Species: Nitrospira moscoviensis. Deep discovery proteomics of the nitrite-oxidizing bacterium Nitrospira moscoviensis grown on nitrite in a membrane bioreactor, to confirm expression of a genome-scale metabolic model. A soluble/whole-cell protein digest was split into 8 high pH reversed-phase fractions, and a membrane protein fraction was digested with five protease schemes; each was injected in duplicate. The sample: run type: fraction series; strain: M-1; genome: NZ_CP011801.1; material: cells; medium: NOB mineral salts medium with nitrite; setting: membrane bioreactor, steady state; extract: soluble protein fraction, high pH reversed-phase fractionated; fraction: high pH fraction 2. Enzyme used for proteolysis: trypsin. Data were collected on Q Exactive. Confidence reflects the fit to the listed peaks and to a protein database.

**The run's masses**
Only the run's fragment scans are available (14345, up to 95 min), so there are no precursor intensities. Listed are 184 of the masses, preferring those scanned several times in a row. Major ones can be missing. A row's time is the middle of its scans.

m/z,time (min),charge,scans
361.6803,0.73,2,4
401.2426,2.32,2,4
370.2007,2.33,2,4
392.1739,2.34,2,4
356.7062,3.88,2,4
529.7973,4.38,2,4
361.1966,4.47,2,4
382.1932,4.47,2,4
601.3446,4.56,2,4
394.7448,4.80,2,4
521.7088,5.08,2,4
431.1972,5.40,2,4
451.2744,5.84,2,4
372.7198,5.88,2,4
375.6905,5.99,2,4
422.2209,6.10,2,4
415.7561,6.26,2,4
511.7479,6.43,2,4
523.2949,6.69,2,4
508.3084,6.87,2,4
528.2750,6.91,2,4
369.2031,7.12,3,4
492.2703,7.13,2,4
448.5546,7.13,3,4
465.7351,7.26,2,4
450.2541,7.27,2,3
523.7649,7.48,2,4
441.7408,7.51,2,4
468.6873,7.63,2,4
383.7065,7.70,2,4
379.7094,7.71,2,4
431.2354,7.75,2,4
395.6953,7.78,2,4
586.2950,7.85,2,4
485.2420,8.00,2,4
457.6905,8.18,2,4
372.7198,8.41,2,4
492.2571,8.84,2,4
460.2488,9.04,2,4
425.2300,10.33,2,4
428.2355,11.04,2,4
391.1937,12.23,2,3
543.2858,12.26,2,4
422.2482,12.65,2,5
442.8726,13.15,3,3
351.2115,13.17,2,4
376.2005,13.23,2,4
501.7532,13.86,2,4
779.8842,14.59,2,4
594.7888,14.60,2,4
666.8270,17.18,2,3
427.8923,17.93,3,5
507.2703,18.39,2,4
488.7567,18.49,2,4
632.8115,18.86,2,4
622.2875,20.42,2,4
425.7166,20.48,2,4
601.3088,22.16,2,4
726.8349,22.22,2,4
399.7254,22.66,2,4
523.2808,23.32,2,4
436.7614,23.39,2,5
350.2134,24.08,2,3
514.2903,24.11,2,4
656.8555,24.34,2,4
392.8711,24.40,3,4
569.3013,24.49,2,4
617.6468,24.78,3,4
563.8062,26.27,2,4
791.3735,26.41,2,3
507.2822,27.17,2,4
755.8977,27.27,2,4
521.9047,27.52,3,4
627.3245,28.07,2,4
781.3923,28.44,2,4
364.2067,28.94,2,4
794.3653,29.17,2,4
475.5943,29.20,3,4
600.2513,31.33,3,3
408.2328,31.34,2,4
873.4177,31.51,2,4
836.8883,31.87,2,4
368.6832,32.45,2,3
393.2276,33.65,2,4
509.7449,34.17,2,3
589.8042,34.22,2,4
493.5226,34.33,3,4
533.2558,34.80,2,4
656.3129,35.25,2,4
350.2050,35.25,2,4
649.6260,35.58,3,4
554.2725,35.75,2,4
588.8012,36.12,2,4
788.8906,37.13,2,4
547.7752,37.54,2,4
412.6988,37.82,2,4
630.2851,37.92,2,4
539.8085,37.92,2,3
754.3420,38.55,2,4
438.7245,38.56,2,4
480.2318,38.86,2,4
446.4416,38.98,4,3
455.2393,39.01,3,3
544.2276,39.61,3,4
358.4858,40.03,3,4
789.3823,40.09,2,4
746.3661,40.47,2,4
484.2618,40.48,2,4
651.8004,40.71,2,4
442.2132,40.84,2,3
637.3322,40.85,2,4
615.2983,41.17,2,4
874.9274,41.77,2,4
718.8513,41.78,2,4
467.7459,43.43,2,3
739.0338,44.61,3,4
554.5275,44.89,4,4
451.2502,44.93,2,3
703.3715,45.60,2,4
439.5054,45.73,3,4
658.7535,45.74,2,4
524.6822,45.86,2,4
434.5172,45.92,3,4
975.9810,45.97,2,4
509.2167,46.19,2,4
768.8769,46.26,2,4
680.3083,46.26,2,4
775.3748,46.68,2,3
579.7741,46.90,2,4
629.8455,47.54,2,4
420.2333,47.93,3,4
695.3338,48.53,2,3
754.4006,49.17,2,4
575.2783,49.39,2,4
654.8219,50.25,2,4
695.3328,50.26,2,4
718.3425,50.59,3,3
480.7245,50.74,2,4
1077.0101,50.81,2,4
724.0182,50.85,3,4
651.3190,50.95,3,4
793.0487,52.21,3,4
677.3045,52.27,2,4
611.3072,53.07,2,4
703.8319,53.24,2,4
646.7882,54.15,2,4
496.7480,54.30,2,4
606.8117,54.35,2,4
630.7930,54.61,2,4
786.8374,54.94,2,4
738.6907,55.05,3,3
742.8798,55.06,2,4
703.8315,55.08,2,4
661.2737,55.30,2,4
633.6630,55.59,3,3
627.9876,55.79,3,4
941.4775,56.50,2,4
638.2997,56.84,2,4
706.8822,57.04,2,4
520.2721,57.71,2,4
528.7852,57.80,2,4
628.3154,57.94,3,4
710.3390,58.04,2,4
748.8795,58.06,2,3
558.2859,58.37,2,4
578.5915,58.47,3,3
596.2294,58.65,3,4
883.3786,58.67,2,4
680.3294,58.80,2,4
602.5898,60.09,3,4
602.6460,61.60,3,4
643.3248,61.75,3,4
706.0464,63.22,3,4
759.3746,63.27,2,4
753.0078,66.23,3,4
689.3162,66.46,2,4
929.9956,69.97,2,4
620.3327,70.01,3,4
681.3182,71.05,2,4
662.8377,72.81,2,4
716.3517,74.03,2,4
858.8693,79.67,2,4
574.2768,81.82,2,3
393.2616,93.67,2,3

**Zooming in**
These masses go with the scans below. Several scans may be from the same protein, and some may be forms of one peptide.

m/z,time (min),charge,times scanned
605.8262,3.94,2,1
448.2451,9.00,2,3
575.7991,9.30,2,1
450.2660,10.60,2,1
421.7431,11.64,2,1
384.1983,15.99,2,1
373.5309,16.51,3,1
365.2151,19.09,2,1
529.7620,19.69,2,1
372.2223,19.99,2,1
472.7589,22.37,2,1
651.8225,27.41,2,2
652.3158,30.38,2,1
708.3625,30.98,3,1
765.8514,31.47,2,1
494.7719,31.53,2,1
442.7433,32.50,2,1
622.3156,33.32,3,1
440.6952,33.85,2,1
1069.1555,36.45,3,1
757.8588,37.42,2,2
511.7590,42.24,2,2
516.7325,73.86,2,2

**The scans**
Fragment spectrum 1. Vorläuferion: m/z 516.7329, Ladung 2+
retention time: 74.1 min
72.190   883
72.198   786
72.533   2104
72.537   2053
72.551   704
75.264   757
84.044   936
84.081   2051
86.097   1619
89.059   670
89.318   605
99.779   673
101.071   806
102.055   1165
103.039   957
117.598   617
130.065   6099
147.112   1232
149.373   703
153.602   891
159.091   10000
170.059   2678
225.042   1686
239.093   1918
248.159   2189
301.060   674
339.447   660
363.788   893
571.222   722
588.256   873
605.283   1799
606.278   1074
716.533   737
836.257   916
Best match: unassigned

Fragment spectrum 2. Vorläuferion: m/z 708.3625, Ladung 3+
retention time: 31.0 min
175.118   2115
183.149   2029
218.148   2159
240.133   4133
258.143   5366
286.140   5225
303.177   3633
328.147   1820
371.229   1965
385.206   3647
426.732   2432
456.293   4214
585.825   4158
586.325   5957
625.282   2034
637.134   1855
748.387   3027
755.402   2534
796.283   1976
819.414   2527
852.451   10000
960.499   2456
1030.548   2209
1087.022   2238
Best match: EKIDAAPSNTKDPPSDLPAR picked at isotope +1
Estimated confidence: 90%
Source protein: Uncharacterized protein (NITMOv2_3342, A0A0K2GFJ7)
Peak labels: y1 +R at 175.12, y4 +LPA at 456.29, y7 +PSD at 755.40, y8 +P at 852.45, y8++ at 426.73, b2 +EK at 258.14, b3 +I at 371.23, b2-H2O at 240.13

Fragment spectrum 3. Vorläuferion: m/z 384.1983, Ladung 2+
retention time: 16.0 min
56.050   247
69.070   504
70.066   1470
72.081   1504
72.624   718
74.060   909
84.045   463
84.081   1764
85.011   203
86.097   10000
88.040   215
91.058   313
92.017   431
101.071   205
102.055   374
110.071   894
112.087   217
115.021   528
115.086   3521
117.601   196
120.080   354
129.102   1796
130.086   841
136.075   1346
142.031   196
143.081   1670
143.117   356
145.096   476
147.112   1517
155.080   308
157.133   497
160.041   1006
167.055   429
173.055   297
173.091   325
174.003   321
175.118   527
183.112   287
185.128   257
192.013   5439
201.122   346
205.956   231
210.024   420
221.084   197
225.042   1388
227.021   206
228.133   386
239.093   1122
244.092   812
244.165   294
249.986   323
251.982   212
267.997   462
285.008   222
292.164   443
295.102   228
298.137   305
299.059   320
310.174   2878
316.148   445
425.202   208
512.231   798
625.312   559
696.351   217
Best match: AALSDYK
Estimated confidence: 99%
Source protein: Iron-sulfur cluster assembly scaffold protein IscU (iscU, A0A0K2GID4)
Peak labels: y1 +K at 147.11, y2 +Y at 310.17, y3 +D at 425.20, y4 +S at 512.23, y5 +L at 625.31, y6 +A at 696.35, b2 +AA at 143.08, y1-H2O at 129.10, y1-NH3 at 130.09, y2-H2O at 292.16, a2 at 115.09, internal AL-CO at 157.13, internal LS-H2O at 183.11, internal AL at 185.13, internal LS at 201.12, internal LSD-H2O at 298.14, internal LSD at 316.15, K-NH3 immonium at 84.08, L/I immonium at 86.10, D immonium at 88.04, Y immonium at 136.08

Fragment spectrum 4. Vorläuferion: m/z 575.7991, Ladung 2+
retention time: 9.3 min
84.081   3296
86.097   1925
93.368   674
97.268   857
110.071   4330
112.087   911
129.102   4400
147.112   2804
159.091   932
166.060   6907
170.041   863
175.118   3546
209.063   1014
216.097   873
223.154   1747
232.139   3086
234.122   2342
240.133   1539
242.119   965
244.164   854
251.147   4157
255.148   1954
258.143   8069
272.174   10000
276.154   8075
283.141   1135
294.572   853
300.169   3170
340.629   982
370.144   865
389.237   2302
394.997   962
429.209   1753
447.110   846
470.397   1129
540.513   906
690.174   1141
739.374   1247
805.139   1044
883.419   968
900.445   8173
Best match: not identified

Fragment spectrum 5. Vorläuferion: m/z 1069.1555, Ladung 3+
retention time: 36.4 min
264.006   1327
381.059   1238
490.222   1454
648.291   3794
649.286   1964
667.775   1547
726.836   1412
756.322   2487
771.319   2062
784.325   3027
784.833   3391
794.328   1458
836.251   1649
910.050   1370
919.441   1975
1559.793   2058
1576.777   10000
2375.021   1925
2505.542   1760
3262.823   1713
Best match: unassigned

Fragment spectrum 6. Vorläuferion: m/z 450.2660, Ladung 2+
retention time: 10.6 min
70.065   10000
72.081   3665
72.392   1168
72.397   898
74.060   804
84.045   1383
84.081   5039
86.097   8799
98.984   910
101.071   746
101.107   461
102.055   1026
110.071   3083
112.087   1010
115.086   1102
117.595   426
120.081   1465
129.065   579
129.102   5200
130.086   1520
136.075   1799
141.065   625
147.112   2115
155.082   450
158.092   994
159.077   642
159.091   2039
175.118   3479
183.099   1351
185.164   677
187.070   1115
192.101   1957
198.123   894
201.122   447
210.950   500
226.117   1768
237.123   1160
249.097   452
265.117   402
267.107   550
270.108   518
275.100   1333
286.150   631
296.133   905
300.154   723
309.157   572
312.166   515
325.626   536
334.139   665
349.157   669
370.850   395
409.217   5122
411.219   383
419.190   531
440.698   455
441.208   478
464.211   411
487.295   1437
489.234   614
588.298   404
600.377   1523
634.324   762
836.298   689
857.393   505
Best match: EGLIALQR
Estimated confidence: 55%
Source protein: DUF255 domain-containing protein (NITMOv2_2100, A0A0K2GD45), if the peptide is right
Peak labels: y1 +R at 175.12, y4 +ALQ at 487.30, y5 +I at 600.38, b2 +EG at 187.07, b3 +L at 300.15, y1-NH3 at 158.09, y2-NH3 at 286.15, a1 at 102.06, a2 at 159.08, E-H2O immonium at 84.05, L/I immonium at 86.10, Q immonium at 101.07, R-NH3 immonium at 112.09

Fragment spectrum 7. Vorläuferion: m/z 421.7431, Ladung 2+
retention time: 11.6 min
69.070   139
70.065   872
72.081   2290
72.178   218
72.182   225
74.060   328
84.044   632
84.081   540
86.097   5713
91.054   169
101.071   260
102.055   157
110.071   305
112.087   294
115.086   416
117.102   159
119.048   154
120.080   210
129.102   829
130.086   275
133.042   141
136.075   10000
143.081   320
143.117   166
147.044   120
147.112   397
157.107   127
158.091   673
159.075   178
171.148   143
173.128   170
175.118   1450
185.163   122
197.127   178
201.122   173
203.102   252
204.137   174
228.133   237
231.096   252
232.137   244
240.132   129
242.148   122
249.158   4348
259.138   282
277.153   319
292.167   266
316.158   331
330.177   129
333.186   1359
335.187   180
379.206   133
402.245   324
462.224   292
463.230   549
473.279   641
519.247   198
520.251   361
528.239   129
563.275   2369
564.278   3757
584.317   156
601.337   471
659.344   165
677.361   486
Best match: AAVQAAVGR
Estimated confidence: 99%
Source protein: Putative site-specific recombinase transmembrane protein (NITMOv2_1330, A0A0K2G9Y1)
Peak labels: y1 +R at 175.12, y2 +G at 232.14, y4 +AV at 402.25, y5 +A at 473.28, y6 +Q at 601.34, b2 +AA at 143.08, b3 +V at 242.15, y1-H2O at 157.11, y1-NH3 at 158.09, y6-NH3 at 584.32, a2 at 115.09, V immonium at 72.08, Q-NH3 immonium at 84.04, Q immonium at 101.07, R-NH3 immonium at 112.09

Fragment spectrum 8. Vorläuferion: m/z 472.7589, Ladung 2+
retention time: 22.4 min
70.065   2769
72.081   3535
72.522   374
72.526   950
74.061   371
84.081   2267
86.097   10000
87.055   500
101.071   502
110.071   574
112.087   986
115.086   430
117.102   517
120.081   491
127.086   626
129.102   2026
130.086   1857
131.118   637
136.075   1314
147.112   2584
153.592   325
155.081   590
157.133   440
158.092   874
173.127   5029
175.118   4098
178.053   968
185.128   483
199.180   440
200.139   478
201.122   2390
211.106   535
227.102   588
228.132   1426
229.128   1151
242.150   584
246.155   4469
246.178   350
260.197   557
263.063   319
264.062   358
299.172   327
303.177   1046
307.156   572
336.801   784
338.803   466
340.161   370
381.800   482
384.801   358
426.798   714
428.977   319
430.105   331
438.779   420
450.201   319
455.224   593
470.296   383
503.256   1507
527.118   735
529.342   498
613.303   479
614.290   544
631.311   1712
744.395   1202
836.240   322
Best match: SLLQAEQR
Estimated confidence: 98%
Source protein: Uncharacterized protein (NITMOv2_4135, A0A0K2GIS9)
Peak labels: y1 +R at 175.12, y2 +Q at 303.18, y4 +AE at 503.26, y5 +Q at 631.31, y6 +L at 744.40, b2 +SL at 201.12, y1-NH3 at 158.09, y5-H2O at 613.30, y5-NH3 at 614.29, y5-H2O++ at 307.16, a2 at 173.13, L/I immonium at 86.10, Q immonium at 101.07, R-NH3 immonium at 112.09

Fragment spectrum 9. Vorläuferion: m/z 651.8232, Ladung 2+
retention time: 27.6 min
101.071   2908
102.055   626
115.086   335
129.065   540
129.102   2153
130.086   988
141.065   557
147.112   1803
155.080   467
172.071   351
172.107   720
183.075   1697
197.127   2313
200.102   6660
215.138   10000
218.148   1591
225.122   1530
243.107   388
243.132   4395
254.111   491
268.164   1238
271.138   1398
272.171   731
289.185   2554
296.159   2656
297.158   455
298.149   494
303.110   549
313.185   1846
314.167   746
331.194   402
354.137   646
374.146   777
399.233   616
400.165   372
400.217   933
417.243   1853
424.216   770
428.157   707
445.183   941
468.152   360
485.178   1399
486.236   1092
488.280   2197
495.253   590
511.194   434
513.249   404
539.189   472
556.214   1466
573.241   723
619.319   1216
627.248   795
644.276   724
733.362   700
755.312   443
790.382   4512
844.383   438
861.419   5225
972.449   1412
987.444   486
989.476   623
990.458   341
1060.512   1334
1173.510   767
Best match: ELAQAGNMAQAAK
Estimated confidence: 99%
Source protein: NmrA-like family domain-containing protein 1 (NMRAL, A0A0K2GHQ7)
Peak labels: y1 +K at 147.11, y2 +A at 218.15, y3 +A at 289.19, y4 +Q at 417.24, y5 +A at 488.28, y6 +M at 619.32, y7 +N at 733.36, y8 +G at 790.38, y9 +A at 861.42, y10 +Q at 989.48, y11 +A at 1060.51, b2 +EL at 243.13, b3 +A at 314.17, y1-H2O at 129.10, y1-NH3 at 130.09, y4-H2O at 399.23, y4-NH3 at 400.22, y10-NH3 at 972.45, b2-H2O at 225.12, b3-H2O at 296.16, b4-H2O at 424.22, b5-H2O at 495.25, a1 at 102.06, a2 at 215.14, internal AG at 129.07, internal GN at 172.07, internal AQ-CO at 172.11, internal AQ at 200.10, internal AGN at 243.11, internal AQA at 271.14, internal GNM at 303.11, internal LAQ at 313.19, internal AGNM at 374.15, internal NMAQ at 445.18, Q immonium at 101.07

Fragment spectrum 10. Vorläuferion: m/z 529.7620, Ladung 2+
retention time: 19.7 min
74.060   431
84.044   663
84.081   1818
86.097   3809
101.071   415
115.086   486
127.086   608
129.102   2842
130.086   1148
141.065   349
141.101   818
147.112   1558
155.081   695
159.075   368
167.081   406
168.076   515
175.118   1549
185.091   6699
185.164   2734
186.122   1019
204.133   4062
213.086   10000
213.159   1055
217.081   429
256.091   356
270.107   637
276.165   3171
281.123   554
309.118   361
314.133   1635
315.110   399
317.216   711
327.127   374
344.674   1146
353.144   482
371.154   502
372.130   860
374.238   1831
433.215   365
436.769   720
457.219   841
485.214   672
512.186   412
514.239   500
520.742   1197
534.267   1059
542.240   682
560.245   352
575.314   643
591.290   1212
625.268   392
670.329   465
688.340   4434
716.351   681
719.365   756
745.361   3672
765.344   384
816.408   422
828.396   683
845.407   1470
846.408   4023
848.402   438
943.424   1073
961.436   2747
Best match: QGGPGSALDTR
Estimated confidence: 90%
Source protein: Lipoprotein (NITMOv2_0403, A0A0K2G7I6)
Peak labels: y1 +R at 175.12, y2 +T at 276.17, y5 +ALD at 575.31, y7 +GS at 719.37, y10-NH3++ at 457.22, b2-H2O at 168.08, b9-H2O at 765.34, a1 at 101.07, T immonium at 74.06, Q-NH3 immonium at 84.04, L/I immonium at 86.10

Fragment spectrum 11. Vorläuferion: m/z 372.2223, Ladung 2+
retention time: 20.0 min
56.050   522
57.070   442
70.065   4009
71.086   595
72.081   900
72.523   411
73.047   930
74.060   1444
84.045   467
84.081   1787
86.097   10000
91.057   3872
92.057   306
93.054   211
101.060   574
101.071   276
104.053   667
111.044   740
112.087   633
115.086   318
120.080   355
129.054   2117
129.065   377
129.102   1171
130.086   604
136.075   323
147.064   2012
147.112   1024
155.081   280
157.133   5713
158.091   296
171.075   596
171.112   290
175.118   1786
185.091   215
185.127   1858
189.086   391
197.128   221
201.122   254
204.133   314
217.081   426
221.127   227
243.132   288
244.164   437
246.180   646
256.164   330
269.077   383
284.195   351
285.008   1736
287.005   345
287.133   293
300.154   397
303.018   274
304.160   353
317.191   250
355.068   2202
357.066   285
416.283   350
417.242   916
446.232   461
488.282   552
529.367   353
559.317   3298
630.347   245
Best match: LAIEAAR
Estimated confidence: 50%
Also possible: LAALEAR [20%]; AIAALER [10%]
Another sequence also explains some of the peaks.
Source protein: LA2681-like HEPN domain-containing protein (NITMOv2_1941, A0A0K2GBN3), if the peptide is right
Peak labels (best match): y1 +R at 175.12, y3 +AA at 317.19, y4 +E at 446.23, y5 +I at 559.32, y6 +A at 630.35, b2 +LA at 185.13, y1-NH3 at 158.09, a2 at 157.13, E-H2O immonium at 84.05, L/I immonium at 86.10, R-NH3 immonium at 112.09

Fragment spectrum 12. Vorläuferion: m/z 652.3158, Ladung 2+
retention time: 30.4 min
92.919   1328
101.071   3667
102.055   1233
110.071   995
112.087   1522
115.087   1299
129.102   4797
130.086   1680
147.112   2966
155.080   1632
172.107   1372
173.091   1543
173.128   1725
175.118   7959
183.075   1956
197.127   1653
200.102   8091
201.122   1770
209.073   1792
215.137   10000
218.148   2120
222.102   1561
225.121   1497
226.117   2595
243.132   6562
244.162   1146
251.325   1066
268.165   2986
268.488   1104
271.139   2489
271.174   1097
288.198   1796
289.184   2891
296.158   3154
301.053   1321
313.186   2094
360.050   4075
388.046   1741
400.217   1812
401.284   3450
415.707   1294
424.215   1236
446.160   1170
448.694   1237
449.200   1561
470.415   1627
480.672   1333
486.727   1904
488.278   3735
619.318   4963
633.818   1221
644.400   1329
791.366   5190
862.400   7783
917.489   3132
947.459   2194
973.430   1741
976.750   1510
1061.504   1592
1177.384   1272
Against scan 9, this peptide measures about 0.99 Da heavier. Recurring here: that scan's b2, y1, y2, y3, y5 and y6. Moved by the same mass: that scan's y8 to 791.37, y9 to 862.40, y11 to 1061.50.
Best match: ELAQAGN(deam)MAQAAK
Estimated confidence: 98%
Source protein: NmrA-like family domain-containing protein 1 (NMRAL, A0A0K2GHQ7)
Peak labels: y1 +K at 147.11, y2 +A at 218.15, y3 +A at 289.18, y5 +AQ at 488.28, y6 +M at 619.32, y8 +GN(deam) at 791.37, y9 +A at 862.40, y11 +AQ at 1061.50, b2 +EL at 243.13, y1-H2O at 129.10, y1-NH3 at 130.09, y2-NH3 at 201.12, y3-H2O at 271.17, y4-NH3 at 400.22, y10-NH3 at 973.43, b2-H2O at 225.12, b3-H2O at 296.16, b4-H2O at 424.22, a1 at 102.06, a2 at 215.14, internal AQ-CO at 172.11, internal AQ at 200.10, internal AQA at 271.14, internal LAQ at 313.19, Q immonium at 101.07

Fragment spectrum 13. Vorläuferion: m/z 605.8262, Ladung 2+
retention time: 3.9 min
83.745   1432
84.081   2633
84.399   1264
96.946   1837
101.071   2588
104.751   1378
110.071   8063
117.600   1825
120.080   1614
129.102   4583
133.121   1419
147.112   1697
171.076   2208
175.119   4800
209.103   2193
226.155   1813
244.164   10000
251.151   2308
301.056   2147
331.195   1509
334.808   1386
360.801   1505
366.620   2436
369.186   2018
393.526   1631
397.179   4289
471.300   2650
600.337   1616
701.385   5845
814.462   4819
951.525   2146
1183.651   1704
Best match: STAHLTEPAKR
Estimated confidence: 99%
Source protein: Cyclophilin TM1367-like domain-containing protein (NITMOv2_1453, A0A0K2GAA9)
Peak labels: y1 +R at 175.12, y4 +PAK at 471.30, y5 +E at 600.34, y6 +T at 701.39, y7 +L at 814.46, y8 +H at 951.53, b4 at 397.18, b2-H2O at 171.08, a4 at 369.19, internal AH at 209.10, K-NH3 immonium at 84.08, H immonium at 110.07

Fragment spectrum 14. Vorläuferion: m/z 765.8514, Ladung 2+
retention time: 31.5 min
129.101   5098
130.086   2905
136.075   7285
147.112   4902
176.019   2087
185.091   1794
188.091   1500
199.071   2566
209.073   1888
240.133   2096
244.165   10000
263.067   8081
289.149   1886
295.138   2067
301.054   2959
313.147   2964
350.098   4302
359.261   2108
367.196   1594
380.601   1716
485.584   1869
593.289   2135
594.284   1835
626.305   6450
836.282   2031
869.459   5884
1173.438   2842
Best match: M(ox)DSPSQPAASAIDPK
Estimated confidence: 90%
Source protein: Putative RNA polymerase sigma factor, sigma-24-like protein (NITMOv2_2457, A0A0K2GD37)
Peak labels: y1 +K at 147.11, y2 +P at 244.17, y9 at 869.46, b2 +M(ox)D at 263.07, b3 +S at 350.10, y1-H2O at 129.10, y1-NH3 at 130.09, y13-NH3++ at 626.31, b2-CH4SO at 199.07, internal SP at 185.09, internal PAA at 240.13, internal PSQ-H2O at 295.14, internal PSQ at 313.15

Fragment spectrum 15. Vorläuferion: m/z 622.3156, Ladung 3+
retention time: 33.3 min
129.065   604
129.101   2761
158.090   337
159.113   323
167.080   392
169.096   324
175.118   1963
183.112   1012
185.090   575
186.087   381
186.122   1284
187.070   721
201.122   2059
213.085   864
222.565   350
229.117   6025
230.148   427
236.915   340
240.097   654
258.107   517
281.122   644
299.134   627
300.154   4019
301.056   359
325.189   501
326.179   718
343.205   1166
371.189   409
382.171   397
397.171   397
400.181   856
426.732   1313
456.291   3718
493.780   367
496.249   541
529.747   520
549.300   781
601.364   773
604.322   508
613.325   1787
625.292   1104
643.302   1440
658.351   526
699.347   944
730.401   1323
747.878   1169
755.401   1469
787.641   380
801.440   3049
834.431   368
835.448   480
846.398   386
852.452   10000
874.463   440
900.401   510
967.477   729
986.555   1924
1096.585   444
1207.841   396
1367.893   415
Best match: IDAAPSNTKDPPSDLPAR
Estimated confidence: 99%
Source protein: Uncharacterized protein (NITMOv2_3342, A0A0K2GFJ7)
Peak labels: y1 +R at 175.12, y3 +PA at 343.21, y4 +L at 456.29, y6 +SD at 658.35, y7 +P at 755.40, y8 +P at 852.45, y8++ at 426.73, y9 +D at 967.48, y13++ at 699.35, y14++ +P at 747.88, b2 +ID at 229.12, b3 +A at 300.15, b4 +A at 371.19, y1-NH3 at 158.09, y3-NH3 at 326.18, a2 at 201.12, internal PS-H2O at 167.08, internal AP at 169.10, internal PS at 185.09, internal DA at 187.07, internal DP at 213.09, internal TK at 230.15, internal DAA at 258.11, internal PSN-H2O at 281.12, internal PSN at 299.13, internal DPPS at 397.17, internal PSNT at 400.18, internal PSNTKD at 643.30

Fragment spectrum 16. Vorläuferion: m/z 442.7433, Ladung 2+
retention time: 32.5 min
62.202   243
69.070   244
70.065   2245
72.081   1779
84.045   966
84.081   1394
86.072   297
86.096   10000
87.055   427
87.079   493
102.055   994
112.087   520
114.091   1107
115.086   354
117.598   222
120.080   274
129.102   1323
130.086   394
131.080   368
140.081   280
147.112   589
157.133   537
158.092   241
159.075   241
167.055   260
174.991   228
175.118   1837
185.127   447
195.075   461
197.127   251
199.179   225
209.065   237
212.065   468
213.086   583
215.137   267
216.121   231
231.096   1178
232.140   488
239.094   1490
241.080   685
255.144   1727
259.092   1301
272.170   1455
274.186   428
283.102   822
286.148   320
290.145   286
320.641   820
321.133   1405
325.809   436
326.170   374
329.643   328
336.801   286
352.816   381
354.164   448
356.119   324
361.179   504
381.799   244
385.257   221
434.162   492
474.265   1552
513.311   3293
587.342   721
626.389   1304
Best match: EEIAGIPR
Estimated confidence: 98%
Source protein: Methylenetetrahydrofolate--tRNA-(uracil-5-)-methyltransferase TrmFO (trmFO, A0A0K2G6Q1)
Peak labels: y1 +R at 175.12, y2 +P at 272.17, y3 +I at 385.26, y5 +AG at 513.31, y6 +I at 626.39, b2 +EE at 259.09, y1-NH3 at 158.09, y2-NH3 at 255.14, b2-H2O at 241.08, b3-H2O at 354.16, a1 at 102.06, a2 at 231.10, internal IA-CO at 157.13, internal IA at 185.13, P immonium at 70.07, E-H2O immonium at 84.05, L/I immonium at 86.10, R-NH3 immonium at 112.09

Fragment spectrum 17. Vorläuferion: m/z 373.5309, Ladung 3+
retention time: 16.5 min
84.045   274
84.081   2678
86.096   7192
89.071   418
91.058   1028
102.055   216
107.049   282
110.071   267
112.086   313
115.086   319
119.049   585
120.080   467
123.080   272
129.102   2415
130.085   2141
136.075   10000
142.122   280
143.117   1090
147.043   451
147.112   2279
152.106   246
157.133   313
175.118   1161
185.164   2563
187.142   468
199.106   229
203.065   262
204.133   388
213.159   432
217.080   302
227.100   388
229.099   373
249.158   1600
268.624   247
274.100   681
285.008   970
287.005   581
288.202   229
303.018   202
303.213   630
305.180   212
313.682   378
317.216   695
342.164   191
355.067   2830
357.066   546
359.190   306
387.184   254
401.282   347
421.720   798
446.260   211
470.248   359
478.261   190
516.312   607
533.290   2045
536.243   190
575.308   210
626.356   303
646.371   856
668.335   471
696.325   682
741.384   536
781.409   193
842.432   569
Best match: none found

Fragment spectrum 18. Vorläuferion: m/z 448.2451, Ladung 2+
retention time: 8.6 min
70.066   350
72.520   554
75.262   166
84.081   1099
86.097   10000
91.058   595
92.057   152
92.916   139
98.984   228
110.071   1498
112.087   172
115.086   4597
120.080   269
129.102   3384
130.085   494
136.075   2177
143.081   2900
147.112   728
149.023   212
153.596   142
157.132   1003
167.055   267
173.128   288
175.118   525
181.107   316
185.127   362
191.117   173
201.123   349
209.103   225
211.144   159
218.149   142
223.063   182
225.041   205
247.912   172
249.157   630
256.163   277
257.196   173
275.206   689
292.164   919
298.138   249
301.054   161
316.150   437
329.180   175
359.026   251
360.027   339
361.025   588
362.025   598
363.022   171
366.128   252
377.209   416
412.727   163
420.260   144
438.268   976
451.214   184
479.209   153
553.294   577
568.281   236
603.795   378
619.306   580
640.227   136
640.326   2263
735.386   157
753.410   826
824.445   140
Compared with scan 3, this peptide measures about 128.09 Da heavier. Recurring here: that scan's b2 and y1. Moved by the same mass: scan 3's y2 to 438.27 (y3 here), y3 to 553.29 (y4 here), y4 to 640.33 (y5 here), y5 to 753.41 (y6 here), y6 to 824.45 (y7 here).
Best match: AALSDYKK
Estimated confidence: 99%
Source protein: Iron-sulfur cluster assembly scaffold protein IscU (iscU, A0A0K2GID4)
Peak labels: y1 +K at 147.11, y2 +K at 275.21, y3 +Y at 438.27, y4 +D at 553.29, y5 +S at 640.33, y6 +L at 753.41, y6++ at 377.21, y7 +A at 824.45, y7++ at 412.73, b2 +AA at 143.08, b3 +L at 256.16, y1-H2O at 129.10, y1-NH3 at 130.09, y2-H2O at 257.20, y3-H2O at 420.26, a2 at 115.09, internal AL-CO at 157.13, internal LS-CO at 173.13, internal AL at 185.13, internal LS at 201.12, internal YK at 292.16, internal LSD-H2O at 298.14, internal LSD at 316.15, internal SDY at 366.13, internal LSDY at 479.21, K-NH3 immonium at 84.08, L/I immonium at 86.10, Y immonium at 136.08

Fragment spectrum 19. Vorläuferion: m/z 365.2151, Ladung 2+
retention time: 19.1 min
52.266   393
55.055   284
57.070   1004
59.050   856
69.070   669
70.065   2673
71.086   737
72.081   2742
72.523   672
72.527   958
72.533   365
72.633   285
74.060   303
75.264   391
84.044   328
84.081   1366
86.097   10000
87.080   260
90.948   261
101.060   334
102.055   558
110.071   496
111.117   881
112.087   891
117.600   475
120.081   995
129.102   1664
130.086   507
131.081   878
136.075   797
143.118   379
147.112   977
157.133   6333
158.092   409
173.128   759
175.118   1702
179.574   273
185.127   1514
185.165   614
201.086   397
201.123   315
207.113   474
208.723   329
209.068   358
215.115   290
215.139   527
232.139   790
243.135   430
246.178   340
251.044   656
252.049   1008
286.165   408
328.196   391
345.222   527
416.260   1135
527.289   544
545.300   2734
Best match: AIEALGR
Estimated confidence: 98%
Source protein: 3-oxoacyl-[acyl-carrier-protein] reductase (fabG, A0A0K2G836)
Peak labels: y1 +R at 175.12, y2 +G at 232.14, y3 +L at 345.22, y4 +A at 416.26, y5 +E at 545.30, b2 +AI at 185.13, y1-NH3 at 158.09, y2-NH3 at 215.12, y3-NH3 at 328.20, y5-H2O at 527.29, a2 at 157.13, internal EA at 201.09, internal IE-CO at 215.14, internal IE at 243.14, E-H2O immonium at 84.04, L/I immonium at 86.10, E immonium at 102.06, R-NH3 immonium at 112.09

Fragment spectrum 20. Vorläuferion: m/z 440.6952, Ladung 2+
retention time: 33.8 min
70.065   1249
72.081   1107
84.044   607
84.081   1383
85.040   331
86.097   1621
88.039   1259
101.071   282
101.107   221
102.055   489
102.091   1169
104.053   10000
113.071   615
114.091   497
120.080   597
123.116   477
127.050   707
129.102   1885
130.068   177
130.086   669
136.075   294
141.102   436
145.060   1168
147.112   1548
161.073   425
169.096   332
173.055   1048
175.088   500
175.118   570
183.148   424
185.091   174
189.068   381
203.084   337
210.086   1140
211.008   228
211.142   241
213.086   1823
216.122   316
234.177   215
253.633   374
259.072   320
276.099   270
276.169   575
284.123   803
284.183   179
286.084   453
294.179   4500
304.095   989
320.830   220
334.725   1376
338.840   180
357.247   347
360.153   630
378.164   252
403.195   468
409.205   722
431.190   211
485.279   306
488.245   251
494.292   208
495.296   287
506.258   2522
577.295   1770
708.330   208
Best match: DGMAPDFK
Estimated confidence: 99%
Source protein: UDP-N-acetylmuramate--L-alanine ligase (murC, A0A0K2G878)
Peak labels: y1 +K at 147.11, y2 +F at 294.18, y3 +D at 409.21, y4 +P at 506.26, y4++ at 253.63, y5 +A at 577.30, y6 +M at 708.33, b2 +DG at 173.06, b3 +M at 304.10, y1-H2O at 129.10, y1-NH3 at 130.09, y2-H2O at 276.17, y4-H2O at 488.25, b3-H2O at 286.08, a1 at 88.04, a2 at 145.06, a3 at 276.10, internal AP-CO at 141.10, internal GM-CO at 161.07, internal AP at 169.10, internal MA-CO at 175.09, internal PD-CO at 185.09, internal GM at 189.07, internal MA at 203.08, internal PD at 213.09, internal APD at 284.12, internal PDF at 360.15, internal APDF at 431.19, P immonium at 70.07, K-NH3 immonium at 84.08, K immonium at 101.11, M immonium at 104.05, F immonium at 120.08

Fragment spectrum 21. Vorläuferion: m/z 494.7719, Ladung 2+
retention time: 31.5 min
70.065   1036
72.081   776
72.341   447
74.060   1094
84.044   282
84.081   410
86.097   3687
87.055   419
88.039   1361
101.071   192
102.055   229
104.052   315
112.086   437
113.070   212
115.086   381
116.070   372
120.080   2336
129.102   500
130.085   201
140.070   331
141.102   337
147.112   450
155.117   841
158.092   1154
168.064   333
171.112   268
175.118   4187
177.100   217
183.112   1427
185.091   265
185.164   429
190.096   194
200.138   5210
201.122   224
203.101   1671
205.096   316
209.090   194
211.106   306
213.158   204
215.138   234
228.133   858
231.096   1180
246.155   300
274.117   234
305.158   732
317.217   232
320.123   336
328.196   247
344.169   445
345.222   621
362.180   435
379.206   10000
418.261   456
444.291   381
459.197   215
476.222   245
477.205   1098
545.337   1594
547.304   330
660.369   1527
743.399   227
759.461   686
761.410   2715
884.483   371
Best match: NLTDTVVAR
Estimated confidence: 99%
Source protein: Antitoxin FitA-like ribbon-helix-helix domain-containing protein (NITMOv2_2790, A0A0K2GEA6)
Peak labels: y1 +R at 175.12, y2 +A at 246.16, y3 +V at 345.22, y4 +V at 444.29, y5 +T at 545.34, y6 +D at 660.37, y7 +T at 761.41, b2 +NL at 228.13, y1-NH3 at 158.09, y3-NH3 at 328.20, b2-NH3 at 211.11, a1 at 87.06, a2 at 200.14, internal VA at 171.11, internal TV-H2O at 183.11, internal TV at 201.12, internal LT at 215.14, V immonium at 72.08, T immonium at 74.06, L/I immonium at 86.10, D immonium at 88.04, R-NH3 immonium at 112.09
Probably mixed in: TEVLETGIK, 2+, precursor 495.28. Ions: y1 at 147.11, b2 at 231.10, y3 at 317.22, y4 at 418.26, y5 at 547.30, y7 at 759.46

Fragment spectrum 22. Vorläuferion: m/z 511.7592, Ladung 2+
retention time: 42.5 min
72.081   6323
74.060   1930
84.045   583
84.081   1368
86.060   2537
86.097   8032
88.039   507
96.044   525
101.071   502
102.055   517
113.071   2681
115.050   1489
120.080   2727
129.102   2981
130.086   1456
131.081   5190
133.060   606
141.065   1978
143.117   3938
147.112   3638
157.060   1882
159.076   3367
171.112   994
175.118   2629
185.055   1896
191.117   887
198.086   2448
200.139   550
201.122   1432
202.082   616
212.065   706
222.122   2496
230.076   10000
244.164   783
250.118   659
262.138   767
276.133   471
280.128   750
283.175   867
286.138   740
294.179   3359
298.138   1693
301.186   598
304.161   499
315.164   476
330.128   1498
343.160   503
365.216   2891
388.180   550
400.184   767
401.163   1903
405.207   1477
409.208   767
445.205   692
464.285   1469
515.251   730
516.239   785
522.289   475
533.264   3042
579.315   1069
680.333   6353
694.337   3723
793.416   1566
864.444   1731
Best match: GTGIDDVAFK
Estimated confidence: 99%
Source protein: Nicotinate-nucleotide--dimethylbenzimidazole phosphoribosyltransferase (cobT, A0A0K2GBR3)
Peak labels: y1 +K at 147.11, y2 +F at 294.18, y3 +A at 365.22, y4 +V at 464.29, y5 +D at 579.32, y6 +D at 694.34, y8 +GI at 864.44, b2 +GT at 159.08, y1-H2O at 129.10, y1-NH3 at 130.09, b2-H2O at 141.07, b3-H2O at 198.09, a2 at 131.08, internal GI-CO at 143.12, internal GI at 171.11, internal GID at 286.14, internal DDV at 330.13, internal GIDD at 401.16, V immonium at 72.08, T immonium at 74.06, K-NH3 immonium at 84.08, L/I immonium at 86.10, D immonium at 88.04, F immonium at 120.08

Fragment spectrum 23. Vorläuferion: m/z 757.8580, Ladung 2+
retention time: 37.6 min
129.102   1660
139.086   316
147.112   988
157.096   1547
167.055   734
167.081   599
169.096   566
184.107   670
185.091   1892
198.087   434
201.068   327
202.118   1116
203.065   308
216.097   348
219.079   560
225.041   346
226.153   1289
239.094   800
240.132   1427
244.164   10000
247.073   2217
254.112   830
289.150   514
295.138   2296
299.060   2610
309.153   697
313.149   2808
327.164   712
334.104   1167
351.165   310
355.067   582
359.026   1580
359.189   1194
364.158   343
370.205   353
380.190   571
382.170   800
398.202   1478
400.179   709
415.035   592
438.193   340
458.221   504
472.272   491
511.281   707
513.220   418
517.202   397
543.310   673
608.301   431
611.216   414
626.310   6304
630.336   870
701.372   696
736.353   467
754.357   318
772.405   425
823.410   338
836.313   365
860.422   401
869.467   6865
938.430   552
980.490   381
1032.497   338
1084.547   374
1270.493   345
Relative to scan 14, this peptide measures about 15.99 Da lighter. Shared peaks include scan 14's y1, y2 and y9. Shifted by that mass: scan 14's b2 to 247.07, b3 to 334.10.
Best match: MDSPSQPAASAIDPK
Estimated confidence: 99%
Source protein: Putative RNA polymerase sigma factor, sigma-24-like protein (NITMOv2_2457, A0A0K2GD37)
Peak labels: y1 +K at 147.11, y2 +P at 244.16, y3 +D at 359.19, y4 +I at 472.27, y5 +A at 543.31, y6 +S at 630.34, y7 +A at 701.37, y8 +A at 772.41, y9 +P at 869.47, y11 +SQ at 1084.55, b2 +MD at 247.07, b3 +S at 334.10, y1-H2O at 129.10, y2-H2O at 226.15, y10-NH3 at 980.49, y13-NH3++ at 626.31, a2 at 219.08, internal SP-CO at 157.10, internal SP-H2O at 167.08, internal PA at 169.10, internal SP at 185.09, internal SQ-H2O at 198.09, internal DS at 203.07, internal SQ at 216.10, internal PAA at 240.13, internal PSQ-H2O at 295.14, internal PSQ at 313.15, internal PAAS at 327.16, internal PAASA at 398.20, internal SPSQ at 400.18, internal PAASAI at 511.28

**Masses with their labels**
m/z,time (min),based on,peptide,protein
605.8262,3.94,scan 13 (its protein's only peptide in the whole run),STAHLTEPAKR,Cyclophilin TM1367-like domain-containing protein (A0A0K2GAA9) (rests on one peptide)
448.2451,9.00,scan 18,AALSDYKK,iscU
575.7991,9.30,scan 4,unlabelled,-
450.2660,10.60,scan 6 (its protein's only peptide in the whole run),EGLIALQR (uncertain),"DUF255 domain-containing protein (A0A0K2GD45), if the peptide is right (rests on one peptide)"
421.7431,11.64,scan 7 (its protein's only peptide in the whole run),AAVQAAVGR,Putative site-specific recombinase transmembrane protein (A0A0K2G9Y1) (rests on one peptide)
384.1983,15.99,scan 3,AALSDYK,iscU
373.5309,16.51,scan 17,unlabelled,-
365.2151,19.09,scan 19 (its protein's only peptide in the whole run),AIEALGR,fabG (rests on one peptide)
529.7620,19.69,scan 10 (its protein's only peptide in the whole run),QGGPGSALDTR,Lipoprotein (A0A0K2G7I6) (rests on one peptide)
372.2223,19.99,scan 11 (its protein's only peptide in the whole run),LAIEAAR (only a guess),"LA2681-like HEPN domain-containing protein (A0A0K2GBN3), if the peptide is right (rests on one peptide)"
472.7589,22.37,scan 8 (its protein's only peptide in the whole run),SLLQAEQR,Uncharacterized protein (A0A0K2GIS9) (rests on one peptide)
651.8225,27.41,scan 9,ELAQAGNMAQAAK,NMRAL
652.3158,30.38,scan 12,ELAQAGN(deam)MAQAAK,NMRAL
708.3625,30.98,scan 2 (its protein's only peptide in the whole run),EKIDAAPSNTKDPPSDLPAR picked at isotope +1,Uncharacterized protein (A0A0K2GFJ7) (rests on one peptide)
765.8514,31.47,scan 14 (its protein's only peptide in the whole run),M(ox)DSPSQPAASAIDPK,"Putative RNA polymerase sigma factor, sigma-24-like protein (A0A0K2GD37) (rests on one peptide)"
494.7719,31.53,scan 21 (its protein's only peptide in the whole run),NLTDTVVAR,Antitoxin FitA-like ribbon-helix-helix domain-containing protein (A0A0K2GEA6) (rests on one peptide)
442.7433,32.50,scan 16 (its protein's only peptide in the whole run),EEIAGIPR,trmFO (rests on one peptide)
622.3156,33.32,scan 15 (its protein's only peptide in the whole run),IDAAPSNTKDPPSDLPAR,Uncharacterized protein (A0A0K2GFJ7) (rests on one peptide)
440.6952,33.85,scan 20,DGMAPDFK,murC
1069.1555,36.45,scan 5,unlabelled,-
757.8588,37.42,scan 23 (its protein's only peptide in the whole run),MDSPSQPAASAIDPK,"Putative RNA polymerase sigma factor, sigma-24-like protein (A0A0K2GD37) (rests on one peptide)"
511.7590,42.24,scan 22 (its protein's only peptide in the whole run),GTGIDDVAFK,cobT (rests on one peptide)
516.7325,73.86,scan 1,unlabelled,-

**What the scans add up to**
- Scans 2 and 15: 2 peptides of Uncharacterized protein (NITMOv2_3342, A0A0K2GFJ7). These scans cover residues 21-40 of its 316 residues.
- Scans 3 and 18: 2 peptides of Iron-sulfur cluster assembly scaffold protein IscU (iscU, A0A0K2GID4). These scans cover residues 115-122 of its 136 residues.